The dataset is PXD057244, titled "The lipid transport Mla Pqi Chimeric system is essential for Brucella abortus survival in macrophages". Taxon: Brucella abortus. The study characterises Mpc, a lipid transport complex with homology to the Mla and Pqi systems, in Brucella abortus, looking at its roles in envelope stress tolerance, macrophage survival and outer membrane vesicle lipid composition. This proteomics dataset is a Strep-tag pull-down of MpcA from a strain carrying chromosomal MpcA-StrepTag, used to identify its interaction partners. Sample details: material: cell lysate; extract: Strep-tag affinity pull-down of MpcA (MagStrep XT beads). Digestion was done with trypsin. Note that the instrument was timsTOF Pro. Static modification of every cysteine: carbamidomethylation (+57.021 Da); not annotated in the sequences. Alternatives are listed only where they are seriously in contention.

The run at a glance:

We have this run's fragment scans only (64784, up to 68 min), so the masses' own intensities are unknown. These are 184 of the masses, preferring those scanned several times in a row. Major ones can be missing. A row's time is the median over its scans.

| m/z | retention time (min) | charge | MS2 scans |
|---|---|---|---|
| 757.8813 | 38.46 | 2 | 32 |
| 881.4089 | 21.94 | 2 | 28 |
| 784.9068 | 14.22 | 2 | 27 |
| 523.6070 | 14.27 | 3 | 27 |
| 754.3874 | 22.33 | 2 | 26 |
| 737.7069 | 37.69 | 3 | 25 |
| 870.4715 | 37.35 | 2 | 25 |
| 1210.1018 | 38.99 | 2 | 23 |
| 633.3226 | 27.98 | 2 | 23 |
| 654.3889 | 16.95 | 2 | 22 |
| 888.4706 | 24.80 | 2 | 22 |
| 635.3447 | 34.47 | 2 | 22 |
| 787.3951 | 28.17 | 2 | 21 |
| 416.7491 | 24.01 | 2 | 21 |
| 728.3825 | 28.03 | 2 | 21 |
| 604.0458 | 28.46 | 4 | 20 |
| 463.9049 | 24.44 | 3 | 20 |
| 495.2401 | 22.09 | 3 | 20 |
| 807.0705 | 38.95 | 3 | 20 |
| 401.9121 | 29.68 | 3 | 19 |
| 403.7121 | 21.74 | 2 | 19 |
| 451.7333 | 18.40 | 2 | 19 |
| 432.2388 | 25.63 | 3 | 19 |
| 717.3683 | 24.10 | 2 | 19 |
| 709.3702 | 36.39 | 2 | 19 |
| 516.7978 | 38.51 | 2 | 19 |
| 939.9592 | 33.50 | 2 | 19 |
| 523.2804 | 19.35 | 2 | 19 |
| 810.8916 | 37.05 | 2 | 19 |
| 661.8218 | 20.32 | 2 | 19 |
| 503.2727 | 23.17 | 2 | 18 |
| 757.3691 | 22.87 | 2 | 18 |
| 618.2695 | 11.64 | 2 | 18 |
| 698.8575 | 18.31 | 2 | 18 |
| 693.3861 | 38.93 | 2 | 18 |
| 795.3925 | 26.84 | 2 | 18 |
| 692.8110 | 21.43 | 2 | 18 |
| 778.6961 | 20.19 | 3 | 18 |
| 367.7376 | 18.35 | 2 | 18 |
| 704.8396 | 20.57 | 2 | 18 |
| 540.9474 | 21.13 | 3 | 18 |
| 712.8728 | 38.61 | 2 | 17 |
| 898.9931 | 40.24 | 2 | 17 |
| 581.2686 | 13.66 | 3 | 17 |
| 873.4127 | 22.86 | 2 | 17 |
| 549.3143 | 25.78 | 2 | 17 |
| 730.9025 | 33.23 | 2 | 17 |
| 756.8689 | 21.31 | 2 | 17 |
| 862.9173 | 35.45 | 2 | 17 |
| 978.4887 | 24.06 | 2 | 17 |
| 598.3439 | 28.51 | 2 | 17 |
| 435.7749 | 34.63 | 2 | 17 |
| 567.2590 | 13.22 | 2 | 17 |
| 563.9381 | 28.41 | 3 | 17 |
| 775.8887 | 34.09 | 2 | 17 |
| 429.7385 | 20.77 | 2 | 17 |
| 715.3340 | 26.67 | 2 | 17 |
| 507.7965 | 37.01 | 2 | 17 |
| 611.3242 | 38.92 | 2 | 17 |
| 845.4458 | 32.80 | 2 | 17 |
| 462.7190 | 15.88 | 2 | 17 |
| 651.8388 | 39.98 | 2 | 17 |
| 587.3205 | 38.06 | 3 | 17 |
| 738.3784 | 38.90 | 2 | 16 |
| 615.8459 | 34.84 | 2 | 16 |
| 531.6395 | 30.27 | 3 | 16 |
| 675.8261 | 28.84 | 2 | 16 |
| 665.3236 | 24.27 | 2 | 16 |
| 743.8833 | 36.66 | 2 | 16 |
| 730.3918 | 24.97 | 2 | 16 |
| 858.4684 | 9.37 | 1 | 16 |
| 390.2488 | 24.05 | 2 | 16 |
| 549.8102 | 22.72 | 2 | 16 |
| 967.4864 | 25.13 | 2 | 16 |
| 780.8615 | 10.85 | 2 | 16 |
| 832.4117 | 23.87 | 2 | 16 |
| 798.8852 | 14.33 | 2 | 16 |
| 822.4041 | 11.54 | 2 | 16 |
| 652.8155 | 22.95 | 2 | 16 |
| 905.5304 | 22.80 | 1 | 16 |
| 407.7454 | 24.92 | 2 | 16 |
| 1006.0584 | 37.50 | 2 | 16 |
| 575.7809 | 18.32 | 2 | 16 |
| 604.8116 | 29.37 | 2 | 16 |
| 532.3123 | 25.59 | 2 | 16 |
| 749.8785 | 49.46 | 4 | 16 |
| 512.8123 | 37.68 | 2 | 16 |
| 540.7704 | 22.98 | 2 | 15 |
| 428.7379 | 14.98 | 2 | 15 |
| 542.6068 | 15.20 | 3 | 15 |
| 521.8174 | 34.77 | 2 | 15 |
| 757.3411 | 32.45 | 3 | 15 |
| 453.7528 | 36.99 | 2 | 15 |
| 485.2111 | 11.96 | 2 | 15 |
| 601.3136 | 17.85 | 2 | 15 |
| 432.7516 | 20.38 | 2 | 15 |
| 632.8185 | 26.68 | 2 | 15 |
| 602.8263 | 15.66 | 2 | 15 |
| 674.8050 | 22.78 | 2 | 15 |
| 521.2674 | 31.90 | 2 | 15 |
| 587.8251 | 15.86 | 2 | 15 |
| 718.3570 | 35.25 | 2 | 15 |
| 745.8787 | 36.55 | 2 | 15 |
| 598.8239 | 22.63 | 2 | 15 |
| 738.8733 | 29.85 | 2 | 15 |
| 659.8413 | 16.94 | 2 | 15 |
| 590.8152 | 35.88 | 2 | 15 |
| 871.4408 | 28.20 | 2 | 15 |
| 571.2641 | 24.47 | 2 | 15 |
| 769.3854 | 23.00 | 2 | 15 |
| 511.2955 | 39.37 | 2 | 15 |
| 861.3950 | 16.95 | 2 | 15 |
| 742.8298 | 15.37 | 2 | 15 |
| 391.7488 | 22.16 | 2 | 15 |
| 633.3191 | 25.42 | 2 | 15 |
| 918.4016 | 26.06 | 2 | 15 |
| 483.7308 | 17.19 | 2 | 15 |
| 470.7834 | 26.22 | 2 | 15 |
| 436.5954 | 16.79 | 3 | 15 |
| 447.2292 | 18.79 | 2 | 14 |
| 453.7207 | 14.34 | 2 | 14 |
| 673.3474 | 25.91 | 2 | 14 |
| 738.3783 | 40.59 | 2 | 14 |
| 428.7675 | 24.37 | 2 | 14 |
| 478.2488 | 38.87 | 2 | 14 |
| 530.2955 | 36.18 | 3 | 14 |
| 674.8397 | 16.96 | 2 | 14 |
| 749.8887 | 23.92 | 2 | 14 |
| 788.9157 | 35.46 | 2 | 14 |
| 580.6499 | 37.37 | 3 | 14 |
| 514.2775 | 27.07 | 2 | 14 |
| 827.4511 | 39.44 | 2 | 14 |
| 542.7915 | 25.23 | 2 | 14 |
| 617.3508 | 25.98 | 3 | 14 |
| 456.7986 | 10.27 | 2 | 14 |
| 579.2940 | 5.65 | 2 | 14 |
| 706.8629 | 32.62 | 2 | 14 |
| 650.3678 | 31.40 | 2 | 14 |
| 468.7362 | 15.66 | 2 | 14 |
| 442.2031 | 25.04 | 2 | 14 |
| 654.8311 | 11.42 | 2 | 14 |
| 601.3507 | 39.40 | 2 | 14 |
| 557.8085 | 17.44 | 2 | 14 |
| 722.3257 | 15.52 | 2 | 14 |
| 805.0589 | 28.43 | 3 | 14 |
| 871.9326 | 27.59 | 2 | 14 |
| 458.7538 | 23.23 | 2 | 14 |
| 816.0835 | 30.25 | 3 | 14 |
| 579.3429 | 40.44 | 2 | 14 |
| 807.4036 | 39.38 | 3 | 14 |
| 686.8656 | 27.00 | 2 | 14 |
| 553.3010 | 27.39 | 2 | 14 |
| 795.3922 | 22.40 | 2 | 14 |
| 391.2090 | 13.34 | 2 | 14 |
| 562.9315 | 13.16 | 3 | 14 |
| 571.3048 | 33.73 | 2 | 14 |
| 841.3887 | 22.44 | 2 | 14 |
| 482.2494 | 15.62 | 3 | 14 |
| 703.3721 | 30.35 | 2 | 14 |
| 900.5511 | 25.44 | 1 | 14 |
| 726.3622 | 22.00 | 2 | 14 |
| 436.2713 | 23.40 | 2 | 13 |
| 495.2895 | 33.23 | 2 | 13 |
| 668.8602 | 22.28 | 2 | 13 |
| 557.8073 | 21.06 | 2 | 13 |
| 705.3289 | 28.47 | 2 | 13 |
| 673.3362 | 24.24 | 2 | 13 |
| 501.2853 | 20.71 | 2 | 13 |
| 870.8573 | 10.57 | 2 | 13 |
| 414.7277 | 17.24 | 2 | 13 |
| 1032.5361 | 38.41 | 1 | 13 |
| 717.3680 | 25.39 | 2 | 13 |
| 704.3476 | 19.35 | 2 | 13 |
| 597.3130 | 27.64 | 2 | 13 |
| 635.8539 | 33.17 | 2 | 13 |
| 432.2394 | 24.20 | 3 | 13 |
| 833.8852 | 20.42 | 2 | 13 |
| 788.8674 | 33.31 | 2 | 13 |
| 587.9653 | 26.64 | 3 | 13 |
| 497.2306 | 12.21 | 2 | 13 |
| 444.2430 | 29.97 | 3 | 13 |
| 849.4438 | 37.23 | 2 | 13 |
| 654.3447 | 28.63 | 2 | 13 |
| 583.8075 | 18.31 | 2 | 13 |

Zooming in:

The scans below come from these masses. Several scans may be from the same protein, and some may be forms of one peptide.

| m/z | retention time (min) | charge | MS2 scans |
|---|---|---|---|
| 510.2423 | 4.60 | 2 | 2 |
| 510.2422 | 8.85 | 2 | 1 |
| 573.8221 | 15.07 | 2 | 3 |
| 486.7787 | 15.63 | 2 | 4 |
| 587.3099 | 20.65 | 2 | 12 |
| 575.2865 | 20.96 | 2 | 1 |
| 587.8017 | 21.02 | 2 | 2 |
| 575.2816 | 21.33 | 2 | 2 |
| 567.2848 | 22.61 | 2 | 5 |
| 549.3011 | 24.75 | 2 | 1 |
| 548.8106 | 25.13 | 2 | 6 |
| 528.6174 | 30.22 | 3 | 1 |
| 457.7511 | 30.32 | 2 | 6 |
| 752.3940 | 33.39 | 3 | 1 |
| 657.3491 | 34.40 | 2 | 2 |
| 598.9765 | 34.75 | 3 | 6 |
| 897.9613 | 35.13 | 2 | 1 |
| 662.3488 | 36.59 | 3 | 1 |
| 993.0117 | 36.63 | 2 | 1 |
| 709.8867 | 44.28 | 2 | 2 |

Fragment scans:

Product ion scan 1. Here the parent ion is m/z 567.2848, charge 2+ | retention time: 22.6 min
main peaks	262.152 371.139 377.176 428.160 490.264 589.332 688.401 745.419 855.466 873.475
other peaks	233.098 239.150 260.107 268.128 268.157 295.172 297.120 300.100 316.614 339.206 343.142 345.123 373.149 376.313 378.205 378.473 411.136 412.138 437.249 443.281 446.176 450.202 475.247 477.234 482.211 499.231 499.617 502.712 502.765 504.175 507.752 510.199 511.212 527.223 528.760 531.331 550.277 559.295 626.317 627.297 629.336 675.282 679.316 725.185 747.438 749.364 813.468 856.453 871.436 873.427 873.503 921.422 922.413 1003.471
Putative IDs:
1) EMQGVVIDSR [firm, 99%]
Fragment annotation: 233.098 a2 | 260.107 int. MQ | 262.152 y2 | 295.172 y5²⁺ | 371.139 b3-H2O | 377.176 y3 | 428.160 b4-H2O | 437.249 y8²⁺ | 446.176 b4 | 490.264 y4 | 502.765 y9²⁺ | 527.223 b5-H2O | 589.332 y5 | 688.401 y6 | 745.419 y7 | 855.466 y8-H2O | 856.453 y8-NH3 | 873.475 y8

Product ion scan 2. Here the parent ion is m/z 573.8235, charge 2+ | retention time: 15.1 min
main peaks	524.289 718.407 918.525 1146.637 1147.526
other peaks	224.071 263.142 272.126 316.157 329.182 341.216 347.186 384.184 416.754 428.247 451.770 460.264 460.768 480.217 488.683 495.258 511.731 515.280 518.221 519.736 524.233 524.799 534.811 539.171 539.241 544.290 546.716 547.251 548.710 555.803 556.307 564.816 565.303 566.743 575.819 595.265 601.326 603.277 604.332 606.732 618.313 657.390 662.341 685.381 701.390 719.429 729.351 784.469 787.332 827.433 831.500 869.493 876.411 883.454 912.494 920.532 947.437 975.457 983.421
Putative IDs:
1) VESILNKTDK [firm, 99%]
Fragment annotation: 515.280 y9-H2O²⁺ | 524.289 y9²⁺ | 564.816 p-H2O²⁺ | 565.303 p-NH3²⁺ | 701.390 y6-NH3 | 718.407 y6 | 784.469 b7 | 831.500 y7 | 918.525 y8 | 1146.637 p

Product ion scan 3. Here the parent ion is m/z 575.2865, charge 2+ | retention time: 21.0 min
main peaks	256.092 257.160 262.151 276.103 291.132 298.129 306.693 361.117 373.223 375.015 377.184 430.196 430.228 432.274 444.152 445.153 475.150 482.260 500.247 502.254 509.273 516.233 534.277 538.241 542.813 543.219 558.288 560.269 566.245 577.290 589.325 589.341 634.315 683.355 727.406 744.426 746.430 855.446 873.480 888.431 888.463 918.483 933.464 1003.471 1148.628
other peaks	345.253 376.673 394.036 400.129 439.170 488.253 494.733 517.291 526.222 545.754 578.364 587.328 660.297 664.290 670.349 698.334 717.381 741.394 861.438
Against scan 1, this peptide measures about 16.00 Da heavier. The peaks in common include that scan's y2, y3, y5 and y8.
Putative IDs:
1) EM[+15.9949]QGVVIDSR [good, 95%]
Fragment annotation: 262.151 y2 | 377.184 y3 | 444.152 b4-H2O | 502.254 y9-NH3²⁺ | 543.219 b5-H2O | 589.325 y5 | 660.297 b6 | 727.406 y7-H2O | 873.480 y8 | 1003.471 y9-NH3

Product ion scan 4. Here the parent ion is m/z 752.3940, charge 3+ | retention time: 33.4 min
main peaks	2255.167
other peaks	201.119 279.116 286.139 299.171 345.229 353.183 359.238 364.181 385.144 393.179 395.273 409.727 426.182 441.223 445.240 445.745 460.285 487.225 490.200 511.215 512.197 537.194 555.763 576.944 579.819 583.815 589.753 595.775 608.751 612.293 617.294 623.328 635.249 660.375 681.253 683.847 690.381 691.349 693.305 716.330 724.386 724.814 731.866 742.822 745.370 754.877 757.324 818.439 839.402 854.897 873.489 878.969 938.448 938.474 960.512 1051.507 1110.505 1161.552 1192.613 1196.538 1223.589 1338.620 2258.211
Putative IDs:
1) GGRLDEPNLLTEAAKEDTVAR [good, 90%]
Fragment annotation: 345.229 y3 | 409.727 y7²⁺ | 445.240 y8²⁺ | 583.815 b11²⁺ | 683.847 b13²⁺ | 818.439 y7 | 839.402 b8 | 878.969 y16²⁺ | 960.512 y9 | 2255.167 p

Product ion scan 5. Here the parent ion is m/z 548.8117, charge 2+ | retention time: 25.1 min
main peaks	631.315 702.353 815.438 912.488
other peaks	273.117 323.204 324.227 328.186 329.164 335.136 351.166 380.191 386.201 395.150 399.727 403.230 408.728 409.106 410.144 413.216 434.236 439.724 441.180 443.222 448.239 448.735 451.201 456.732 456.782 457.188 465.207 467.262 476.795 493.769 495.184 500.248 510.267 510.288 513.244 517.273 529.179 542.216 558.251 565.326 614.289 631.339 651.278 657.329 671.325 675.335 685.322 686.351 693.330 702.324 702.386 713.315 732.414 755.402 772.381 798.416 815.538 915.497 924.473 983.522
Putative IDs:
1) LAPIANNLDR [firm, 99%]
Fragment annotation: 273.117 y2-NH3 | 386.201 y3-NH3 | 403.230 y3 | 413.216 int. IANN | 448.239 y8-NH3²⁺ | 500.248 y4-NH3 | 510.267 int. PIANN | 517.273 y4 | 614.289 y5-NH3 | 631.315 y5 | 685.322 y6-NH3 | 702.353 y6 | 798.416 y7-NH3 | 815.438 y7 | 912.488 y8 | 983.522 y9

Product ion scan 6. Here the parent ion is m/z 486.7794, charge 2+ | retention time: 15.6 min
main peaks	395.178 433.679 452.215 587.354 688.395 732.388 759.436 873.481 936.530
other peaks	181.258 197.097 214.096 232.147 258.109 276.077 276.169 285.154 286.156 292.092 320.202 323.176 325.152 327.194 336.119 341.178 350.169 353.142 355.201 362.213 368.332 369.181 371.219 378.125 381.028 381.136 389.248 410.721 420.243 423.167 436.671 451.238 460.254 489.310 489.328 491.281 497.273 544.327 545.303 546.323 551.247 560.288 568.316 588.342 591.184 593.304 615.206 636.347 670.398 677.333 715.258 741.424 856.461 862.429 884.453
Putative IDs:
1) VNATTPITR [firm, 99%]
Fragment annotation: 276.169 y2 | 285.154 b3 | 369.181 b4-NH3 | 371.219 y7-H2O²⁺ | 389.248 y3 | 587.354 y5 | 670.398 y6-H2O | 688.395 y6 | 741.424 y7-H2O | 759.436 y7 | 856.461 y8-NH3 | 873.481 y8

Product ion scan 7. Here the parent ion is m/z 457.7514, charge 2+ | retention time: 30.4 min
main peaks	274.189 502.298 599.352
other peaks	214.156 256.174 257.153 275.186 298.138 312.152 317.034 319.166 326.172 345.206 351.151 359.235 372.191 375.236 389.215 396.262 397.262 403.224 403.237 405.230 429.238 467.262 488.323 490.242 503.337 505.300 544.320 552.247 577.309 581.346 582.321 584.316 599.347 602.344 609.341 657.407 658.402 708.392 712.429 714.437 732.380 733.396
Putative IDs:
1) DSLPLDVR [firm, 99%]
Fragment annotation: 274.189 y2 | 298.138 b3-H2O | 326.172 int. PLD | 372.191 y3-NH3 | 389.215 y3 | 502.298 y4 | 581.346 y5-H2O | 582.321 y5-NH3 | 599.352 y5 | 712.429 y6

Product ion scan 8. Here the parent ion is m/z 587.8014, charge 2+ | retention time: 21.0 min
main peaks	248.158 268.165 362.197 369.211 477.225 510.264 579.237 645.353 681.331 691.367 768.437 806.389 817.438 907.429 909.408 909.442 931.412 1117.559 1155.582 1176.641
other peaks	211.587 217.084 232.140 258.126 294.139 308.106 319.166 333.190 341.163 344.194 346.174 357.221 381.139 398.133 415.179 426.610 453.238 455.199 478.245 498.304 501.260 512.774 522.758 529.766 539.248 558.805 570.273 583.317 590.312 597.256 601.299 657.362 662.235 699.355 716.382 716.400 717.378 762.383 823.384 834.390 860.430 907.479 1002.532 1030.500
Putative IDs:
1) GPLTDTIN[+0.9840]NTK [good, 85%]
2) GPLTDTINN[+0.9840]TK [speculative, 10%]
The site of the modification is ambiguous.
Fragment annotation (best match): 248.158 y2 | 268.165 b3 | 344.194 y3-H2O | 362.197 y3 | 369.211 b4 | 477.225 y4 | 590.312 y5 | 691.367 y6 | 806.389 y7 | 907.429 y8 | 909.442 b9-H2O | 1117.559 y10

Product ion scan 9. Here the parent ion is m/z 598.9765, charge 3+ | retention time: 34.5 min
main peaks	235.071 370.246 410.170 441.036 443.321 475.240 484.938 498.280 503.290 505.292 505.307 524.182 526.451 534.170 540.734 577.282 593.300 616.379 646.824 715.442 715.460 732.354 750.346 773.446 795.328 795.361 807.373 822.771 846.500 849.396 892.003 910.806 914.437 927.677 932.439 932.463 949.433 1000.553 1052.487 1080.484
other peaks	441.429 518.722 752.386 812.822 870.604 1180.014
Putative IDs:
1) LHLDDSNPGMVIVQTR [good, 90%]
Fragment annotation: 503.290 y4 | 540.734 b10²⁺ | 593.300 p-NH3³⁺ | 616.379 y5 | 646.824 b12²⁺ | 715.442 y6 | 795.361 b7 | 846.500 y7 | 949.433 b9 | 1000.553 y9 | 1080.484 b10

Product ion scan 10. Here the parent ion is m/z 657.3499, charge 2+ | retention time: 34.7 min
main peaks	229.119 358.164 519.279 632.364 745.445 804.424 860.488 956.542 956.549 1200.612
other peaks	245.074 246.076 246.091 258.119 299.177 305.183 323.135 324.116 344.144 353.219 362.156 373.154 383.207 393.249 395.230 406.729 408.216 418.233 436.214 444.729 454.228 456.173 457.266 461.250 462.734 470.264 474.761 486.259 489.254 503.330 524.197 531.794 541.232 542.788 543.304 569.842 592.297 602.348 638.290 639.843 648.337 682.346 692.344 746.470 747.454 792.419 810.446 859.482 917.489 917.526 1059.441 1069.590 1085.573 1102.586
Putative IDs:
1) LDEPNLLTEAAK [firm, 99%]
Fragment annotation: 229.119 b2 | 358.164 b3 | 418.233 y4 | 454.228 int. EPNL | 456.173 int. DEPN | 457.266 int. LLTE | 470.264 y9-NH3²⁺ | 519.279 y5 | 543.304 y10²⁺ | 592.297 y11-NH3²⁺ | 632.364 y6 | 648.337 p-H2O²⁺ | 682.346 b6 | 745.445 y7 | 859.482 y8 | 956.542 y9 | 1085.573 y10 | 1200.612 y11

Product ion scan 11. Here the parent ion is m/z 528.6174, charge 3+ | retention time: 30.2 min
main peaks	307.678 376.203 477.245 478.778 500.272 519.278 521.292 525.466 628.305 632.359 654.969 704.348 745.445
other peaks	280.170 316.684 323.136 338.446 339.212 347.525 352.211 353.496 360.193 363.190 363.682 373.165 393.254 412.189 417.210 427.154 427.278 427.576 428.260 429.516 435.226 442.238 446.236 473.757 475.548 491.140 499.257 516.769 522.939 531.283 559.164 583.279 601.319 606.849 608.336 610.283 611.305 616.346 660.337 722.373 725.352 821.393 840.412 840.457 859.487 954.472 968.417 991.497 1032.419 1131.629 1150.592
Against scan 10, the neutral mass is about 270.15 Da heavier. Recurring here: that scan's y5, y6, y7 and y8. Moved by the same mass: scan 10's b2 to 499.257 (b5 here), b3 to 628.305 (b6 here).
Putative IDs:
1) GGRLDEPNLLTEAAK [good, 90%]
Fragment annotation: 307.678 y6-H2O²⁺ | 316.684 y6²⁺ | 442.238 int. GRLD | 478.778 y9²⁺ | 499.257 b5 | 519.278 y5 | 522.939 p-NH3³⁺ | 628.305 b6 | 632.359 y6 | 725.352 b7 | 745.445 y7 | 821.393 b8-H2O | 859.487 y8

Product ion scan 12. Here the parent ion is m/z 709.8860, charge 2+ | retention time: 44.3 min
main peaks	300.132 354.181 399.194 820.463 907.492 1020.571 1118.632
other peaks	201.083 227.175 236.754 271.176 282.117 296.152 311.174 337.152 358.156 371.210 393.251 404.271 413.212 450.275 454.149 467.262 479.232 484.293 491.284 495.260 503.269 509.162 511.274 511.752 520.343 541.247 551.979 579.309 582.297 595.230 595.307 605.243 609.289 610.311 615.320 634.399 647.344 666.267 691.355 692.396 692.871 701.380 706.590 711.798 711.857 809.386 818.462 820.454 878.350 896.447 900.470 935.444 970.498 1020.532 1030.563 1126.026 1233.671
Putative IDs:
1) ANNVLSQLEGFVK [firm, 99%]
Fragment annotation: 282.117 b3-H2O | 300.132 b3 | 393.251 y3 | 399.194 b4 | 450.275 y4 | 495.260 b5-NH3 | 579.309 y5 | 582.297 b6-NH3 | 692.396 y6 | 701.380 p-NH3²⁺ | 820.454 y7 | 907.492 y8 | 1020.571 y9 | 1233.671 y11

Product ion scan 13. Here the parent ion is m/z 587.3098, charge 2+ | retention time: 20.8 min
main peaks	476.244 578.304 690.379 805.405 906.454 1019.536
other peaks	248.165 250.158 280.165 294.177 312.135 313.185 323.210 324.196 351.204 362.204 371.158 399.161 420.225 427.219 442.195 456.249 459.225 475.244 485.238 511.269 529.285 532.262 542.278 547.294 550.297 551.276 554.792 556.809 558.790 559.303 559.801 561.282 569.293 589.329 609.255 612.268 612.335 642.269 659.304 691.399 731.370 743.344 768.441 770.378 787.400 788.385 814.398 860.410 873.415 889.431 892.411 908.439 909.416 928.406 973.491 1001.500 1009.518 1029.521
Compared with scan 8, this peptide measures about 0.98 Da lighter. The peaks in common include scan 8's y2 and y3. Shifted by that mass: that scan's y4 to 476.244, y5 to 589.329, y6 to 690.379, y7 to 805.405, y8 to 906.454.
Putative IDs:
1) GPLTDTINNTK [firm, 99%]
Fragment annotation: 248.165 y2 | 250.158 b3-H2O | 351.204 b4-H2O | 362.204 y3 | 427.219 int. PLTD | 459.225 y4-NH3 | 476.244 y4 | 578.304 p-H2O²⁺ | 589.329 y5 | 690.379 y6 | 787.400 y7-H2O | 788.385 y7-NH3 | 805.405 y7 | 889.431 y8-NH3 | 906.454 y8 | 908.439 b9-H2O | 1019.536 y9

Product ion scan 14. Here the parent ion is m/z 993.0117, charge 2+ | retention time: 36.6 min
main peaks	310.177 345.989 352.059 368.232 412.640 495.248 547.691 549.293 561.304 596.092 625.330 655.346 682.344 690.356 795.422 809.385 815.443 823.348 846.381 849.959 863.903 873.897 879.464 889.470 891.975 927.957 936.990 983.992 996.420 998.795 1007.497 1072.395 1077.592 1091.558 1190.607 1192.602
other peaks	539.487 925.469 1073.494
Putative IDs:
1) LDEPNLLTEAAKEDTVAR [tentative, 60%]
Fragment annotation: 561.304 y5 | 682.344 b6 | 795.422 b7 | 889.470 y8 | 927.957 y17-NH3²⁺ | 983.992 p-H2O²⁺ | 1007.497 b9-H2O | 1190.607 y11

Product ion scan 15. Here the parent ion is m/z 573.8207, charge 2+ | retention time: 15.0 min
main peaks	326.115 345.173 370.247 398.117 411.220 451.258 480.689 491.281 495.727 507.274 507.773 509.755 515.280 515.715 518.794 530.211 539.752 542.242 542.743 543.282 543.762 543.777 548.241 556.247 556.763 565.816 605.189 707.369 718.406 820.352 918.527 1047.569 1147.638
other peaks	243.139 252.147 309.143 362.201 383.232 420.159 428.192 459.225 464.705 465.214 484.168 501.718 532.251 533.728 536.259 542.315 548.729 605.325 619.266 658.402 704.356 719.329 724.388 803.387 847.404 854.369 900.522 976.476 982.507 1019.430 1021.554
Putative IDs:
1) VESILNKTDK [firm, 99%]
Fragment annotation: 345.173 y3-H2O | 411.220 b4-H2O | 451.258 y8-NH3²⁺ | 491.281 y4 | 515.280 y9-H2O²⁺ | 542.315 b5 | 605.325 y5 | 718.406 y6 | 900.522 y8-H2O | 918.527 y8 | 982.507 b9-H2O | 1047.569 y9

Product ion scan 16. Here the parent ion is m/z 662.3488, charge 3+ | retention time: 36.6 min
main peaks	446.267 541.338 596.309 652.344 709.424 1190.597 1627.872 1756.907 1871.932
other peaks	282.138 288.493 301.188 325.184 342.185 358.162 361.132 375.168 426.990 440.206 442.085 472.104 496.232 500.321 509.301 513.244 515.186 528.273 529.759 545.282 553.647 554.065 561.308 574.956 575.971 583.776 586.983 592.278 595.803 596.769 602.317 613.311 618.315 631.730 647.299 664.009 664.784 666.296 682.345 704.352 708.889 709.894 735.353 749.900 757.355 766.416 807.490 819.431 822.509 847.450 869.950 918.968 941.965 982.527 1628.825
Relative to scan 10, this peptide measures about 671.34 Da heavier. Recurring here: that scan's b3 and b6. Moved by the same mass: scan 10's y5 to 1190.597 (y11 here), y9 to 1627.872 (y15 here), y10 to 1756.907 (y16 here), y11 to 1871.932 (y17 here).
Putative IDs:
1) LDEPNLLTEAAKEDTVAR [firm, 99%]
Fragment annotation: 325.184 int. PNL | 358.162 b3 | 446.267 y4 | 545.282 y10²⁺ | 561.308 y5 | 595.803 y11²⁺ | 652.344 y12²⁺ | 682.345 b6 | 704.352 b13-NH3²⁺ | 708.889 y13²⁺ | 869.950 y16-H2O²⁺ | 1190.597 y11 | 1627.872 y15 | 1756.907 y16 | 1871.932 y17

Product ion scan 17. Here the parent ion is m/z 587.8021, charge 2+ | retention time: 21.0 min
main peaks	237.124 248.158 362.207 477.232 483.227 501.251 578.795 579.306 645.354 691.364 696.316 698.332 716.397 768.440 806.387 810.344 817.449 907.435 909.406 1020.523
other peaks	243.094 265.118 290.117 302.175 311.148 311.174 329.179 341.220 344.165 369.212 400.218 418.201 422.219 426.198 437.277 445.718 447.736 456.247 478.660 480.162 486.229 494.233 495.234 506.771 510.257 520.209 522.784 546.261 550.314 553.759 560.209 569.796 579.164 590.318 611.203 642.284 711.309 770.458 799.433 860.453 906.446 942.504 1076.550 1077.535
The same precursor as scan 8 and at about the same time. The peaks in common include scan 8's b4, y2, y4, y5, y6, y7 and y8.
Putative IDs:
1) GPLTDTIN[+0.9840]NTK [good, 85%]
2) GPLTDTINN[+0.9840]TK [speculative, 10%]
The site of the modification is ambiguous.
Fragment annotation (best match): 248.158 y2 | 341.220 a4 | 362.207 y3 | 369.212 b4 | 477.232 y4 | 578.795 p-H2O²⁺ | 590.318 y5 | 691.364 y6 | 806.387 y7 | 907.435 y8 | 1020.523 y9

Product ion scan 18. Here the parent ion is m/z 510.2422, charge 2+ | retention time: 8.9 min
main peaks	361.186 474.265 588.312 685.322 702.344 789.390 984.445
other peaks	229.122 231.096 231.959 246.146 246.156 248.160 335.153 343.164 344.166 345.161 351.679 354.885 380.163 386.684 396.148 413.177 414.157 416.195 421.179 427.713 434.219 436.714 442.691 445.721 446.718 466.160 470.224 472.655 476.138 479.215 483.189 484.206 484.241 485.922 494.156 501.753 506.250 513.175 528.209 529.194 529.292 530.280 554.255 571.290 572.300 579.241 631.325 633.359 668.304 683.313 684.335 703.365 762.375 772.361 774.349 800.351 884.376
Putative IDs:
1) ETSNNLDAR [firm, 99%]
Fragment annotation: 229.122 y4-NH3²⁺ | 231.096 b2 | 246.156 y2 | 343.164 y6-NH3²⁺ | 351.679 y6²⁺ | 361.186 y3 | 386.684 y7-NH3²⁺ | 414.157 b4-H2O | 436.714 y8-H2O²⁺ | 445.721 y8²⁺ | 474.265 y4 | 528.209 b5-H2O | 529.194 b5-NH3 | 571.290 y5-NH3 | 588.312 y5 | 684.335 y6-H2O | 685.322 y6-NH3 | 702.344 y6 | 772.361 y7-NH3 | 789.390 y7

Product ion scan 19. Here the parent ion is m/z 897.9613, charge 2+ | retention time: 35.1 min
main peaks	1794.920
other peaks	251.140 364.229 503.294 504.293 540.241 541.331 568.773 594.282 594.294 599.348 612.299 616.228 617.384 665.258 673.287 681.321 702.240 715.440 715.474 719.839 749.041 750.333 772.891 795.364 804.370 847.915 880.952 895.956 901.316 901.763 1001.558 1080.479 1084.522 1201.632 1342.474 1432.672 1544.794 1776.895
Same neutral mass as scan 9, in a different charge state. Recurring here: that scan's b7, b10, y4 and y6.
Putative IDs:
1) LHLDDSNPGMVIVQTR [good, 90%]
Fragment annotation: 364.229 b3 | 503.294 y4 | 594.294 b5 | 599.348 y5-NH3 | 681.321 b6 | 715.440 y6 | 772.891 y14²⁺ | 795.364 b7 | 1080.479 b10 | 1201.632 y11 | 1544.794 y14 | 1794.920 p

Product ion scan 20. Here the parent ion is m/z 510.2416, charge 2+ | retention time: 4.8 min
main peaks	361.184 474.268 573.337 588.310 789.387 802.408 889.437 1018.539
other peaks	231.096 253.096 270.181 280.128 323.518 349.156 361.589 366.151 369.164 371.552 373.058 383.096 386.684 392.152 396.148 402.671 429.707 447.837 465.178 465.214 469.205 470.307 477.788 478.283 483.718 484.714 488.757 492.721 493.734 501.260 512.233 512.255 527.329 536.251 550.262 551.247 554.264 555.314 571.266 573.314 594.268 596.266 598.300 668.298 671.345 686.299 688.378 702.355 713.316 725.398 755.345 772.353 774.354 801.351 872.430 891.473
The same precursor as scan 18, but 4 min earlier. The peaks in common include scan 18's b2, y3, y4, y5, y6 and y7.
Putative IDs:
1) ETSNNLDAR [firm, 99%]
Fragment annotation: 231.096 b2 | 361.184 y3 | 386.684 y7-NH3²⁺ | 474.268 y4 | 588.310 y5 | 702.355 y6 | 772.353 y7-NH3 | 789.387 y7 | 872.430 y8-H2O

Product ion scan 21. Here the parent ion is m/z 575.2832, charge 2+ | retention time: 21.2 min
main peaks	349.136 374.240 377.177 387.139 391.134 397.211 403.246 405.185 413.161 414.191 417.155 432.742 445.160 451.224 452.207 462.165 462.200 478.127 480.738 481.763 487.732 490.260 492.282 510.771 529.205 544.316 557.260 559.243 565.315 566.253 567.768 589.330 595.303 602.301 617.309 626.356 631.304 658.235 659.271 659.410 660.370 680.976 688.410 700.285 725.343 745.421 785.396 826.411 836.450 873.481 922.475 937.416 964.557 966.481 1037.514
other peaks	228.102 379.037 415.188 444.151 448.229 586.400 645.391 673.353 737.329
Same precursor as scan 3 and at about the same time. Recurring here: scan 3's y3, y5 and y8.
Putative IDs:
1) EM[+15.9949]QGVVIDSR [firm, 99%]
Fragment annotation: 377.177 y3 | 387.139 b3-H2O | 444.151 b4-H2O | 462.165 b4 | 490.260 y4 | 589.330 y5 | 745.421 y7 | 873.481 y8

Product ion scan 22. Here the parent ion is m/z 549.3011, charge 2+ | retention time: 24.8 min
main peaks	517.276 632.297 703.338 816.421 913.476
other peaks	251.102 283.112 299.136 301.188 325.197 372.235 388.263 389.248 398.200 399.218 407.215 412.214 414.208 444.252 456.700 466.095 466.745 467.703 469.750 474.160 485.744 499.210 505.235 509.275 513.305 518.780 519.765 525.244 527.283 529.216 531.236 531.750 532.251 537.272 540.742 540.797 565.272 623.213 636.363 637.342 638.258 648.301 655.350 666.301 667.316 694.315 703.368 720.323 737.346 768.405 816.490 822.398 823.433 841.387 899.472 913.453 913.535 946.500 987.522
Compared with scan 5, this peptide measures about 0.98 Da heavier. Recurring here: that scan's y4. Moved by the same mass: scan 5's y5 to 632.297, y6 to 703.338, y7 to 816.421, y8 to 913.476.
Putative IDs:
1) LAPIAN[+0.9840]NLDR [firm, 98%]
Fragment annotation: 517.276 y4 | 540.797 p-NH3²⁺ | 632.297 y5 | 703.338 y6 | 816.421 y7 | 913.476 y8

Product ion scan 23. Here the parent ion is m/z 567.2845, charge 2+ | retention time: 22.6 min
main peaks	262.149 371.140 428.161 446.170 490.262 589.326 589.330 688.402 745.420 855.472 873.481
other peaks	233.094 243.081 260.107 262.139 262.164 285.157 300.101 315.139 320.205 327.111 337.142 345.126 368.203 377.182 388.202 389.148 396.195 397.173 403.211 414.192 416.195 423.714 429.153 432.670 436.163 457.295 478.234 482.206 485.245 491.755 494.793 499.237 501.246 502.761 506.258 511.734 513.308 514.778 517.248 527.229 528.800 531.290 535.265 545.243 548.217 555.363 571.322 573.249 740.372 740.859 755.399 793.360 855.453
Same precursor as scan 1 and at about the same time. The peaks in common include that scan's y2, y3, y4, y5, y6, y7, y8 and y9²⁺.
Putative IDs:
1) EMQGVVIDSR [firm, 99%]
Fragment annotation: 233.094 a2 | 243.081 b2-H2O | 260.107 int. MQ | 262.149 y2 | 285.157 int. QGV | 371.140 b3-H2O | 377.182 y3 | 389.148 b3 | 416.195 int. MQGV | 428.161 b4-H2O | 446.170 b4 | 490.262 y4 | 502.761 y9²⁺ | 527.229 b5-H2O | 545.243 b5 | 571.322 y5-H2O | 589.330 y5 | 688.402 y6 | 740.372 b7-NH3 | 745.420 y7 | 855.472 y8-H2O | 873.481 y8

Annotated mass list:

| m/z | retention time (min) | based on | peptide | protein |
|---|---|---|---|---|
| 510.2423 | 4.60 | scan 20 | ETSNNLDAR | ABC transporter, periplasmic substrate-binding protein (Q57DA8) |
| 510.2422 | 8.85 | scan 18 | ETSNNLDAR | ABC transporter, periplasmic substrate-binding protein (Q57DA8) |
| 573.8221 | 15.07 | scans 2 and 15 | VESILNKTDK | ABC transporter, periplasmic substrate-binding protein (Q57DA8) |
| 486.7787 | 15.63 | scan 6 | VNATTPITR | ABC transporter, periplasmic substrate-binding protein (Q57DA8) |
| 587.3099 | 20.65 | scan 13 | GPLTDTINNTK | ABC transporter, periplasmic substrate-binding protein (Q57DA8) |
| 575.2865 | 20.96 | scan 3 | EM[+15.9949]QGVVIDSR | ABC transporter, periplasmic substrate-binding protein (Q57DA8) |
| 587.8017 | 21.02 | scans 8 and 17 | GPLTDTIN[+0.9840]NTK (site uncertain) | ABC transporter, periplasmic substrate-binding protein (Q57DA8) |
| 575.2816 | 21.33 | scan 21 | EM[+15.9949]QGVVIDSR | ABC transporter, periplasmic substrate-binding protein (Q57DA8) |
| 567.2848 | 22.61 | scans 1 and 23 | EMQGVVIDSR | ABC transporter, periplasmic substrate-binding protein (Q57DA8) |
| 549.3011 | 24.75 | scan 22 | LAPIAN[+0.9840]NLDR | ABC transporter, periplasmic substrate-binding protein (Q57DA8) |
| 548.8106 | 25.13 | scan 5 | LAPIANNLDR | ABC transporter, periplasmic substrate-binding protein (Q57DA8) |
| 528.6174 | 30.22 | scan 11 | GGRLDEPNLLTEAAK | ABC transporter, periplasmic substrate-binding protein (Q57DA8) |
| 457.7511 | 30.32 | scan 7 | DSLPLDVR | ABC transporter, periplasmic substrate-binding protein (Q57DA8) |
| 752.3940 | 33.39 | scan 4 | GGRLDEPNLLTEAAKEDTVAR | ABC transporter, periplasmic substrate-binding protein (Q57DA8) |
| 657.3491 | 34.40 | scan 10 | LDEPNLLTEAAK | ABC transporter, periplasmic substrate-binding protein (Q57DA8) |
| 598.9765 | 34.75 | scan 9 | LHLDDSNPGMVIVQTR | ABC transporter, periplasmic substrate-binding protein (Q57DA8) |
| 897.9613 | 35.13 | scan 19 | LHLDDSNPGMVIVQTR | ABC transporter, periplasmic substrate-binding protein (Q57DA8) |
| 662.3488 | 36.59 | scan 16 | LDEPNLLTEAAKEDTVAR | ABC transporter, periplasmic substrate-binding protein (Q57DA8) |
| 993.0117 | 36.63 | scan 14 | LDEPNLLTEAAKEDTVAR (uncertain) | ABC transporter, periplasmic substrate-binding protein (Q57DA8), if the peptide is right |
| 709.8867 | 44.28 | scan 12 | ANNVLSQLEGFVK | ABC transporter, periplasmic substrate-binding protein (Q57DA8) |

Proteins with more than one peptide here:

- Scans 1, 2, 3, 4, 5, 6, 7, 8, 9, 10, 11, 12, 13, 15, 16, 17, 18, 19, 20, 21, 22 and 23: 13 peptides of ABC transporter, periplasmic substrate-binding protein (BruAb1_1026, Q57DA8). These scans cover residues 36-43, 70-94, 115-135, 157-169, 173-183, 227-236, 259-277 and 285-294 of its 331 residues. Scan 14 may belong here too.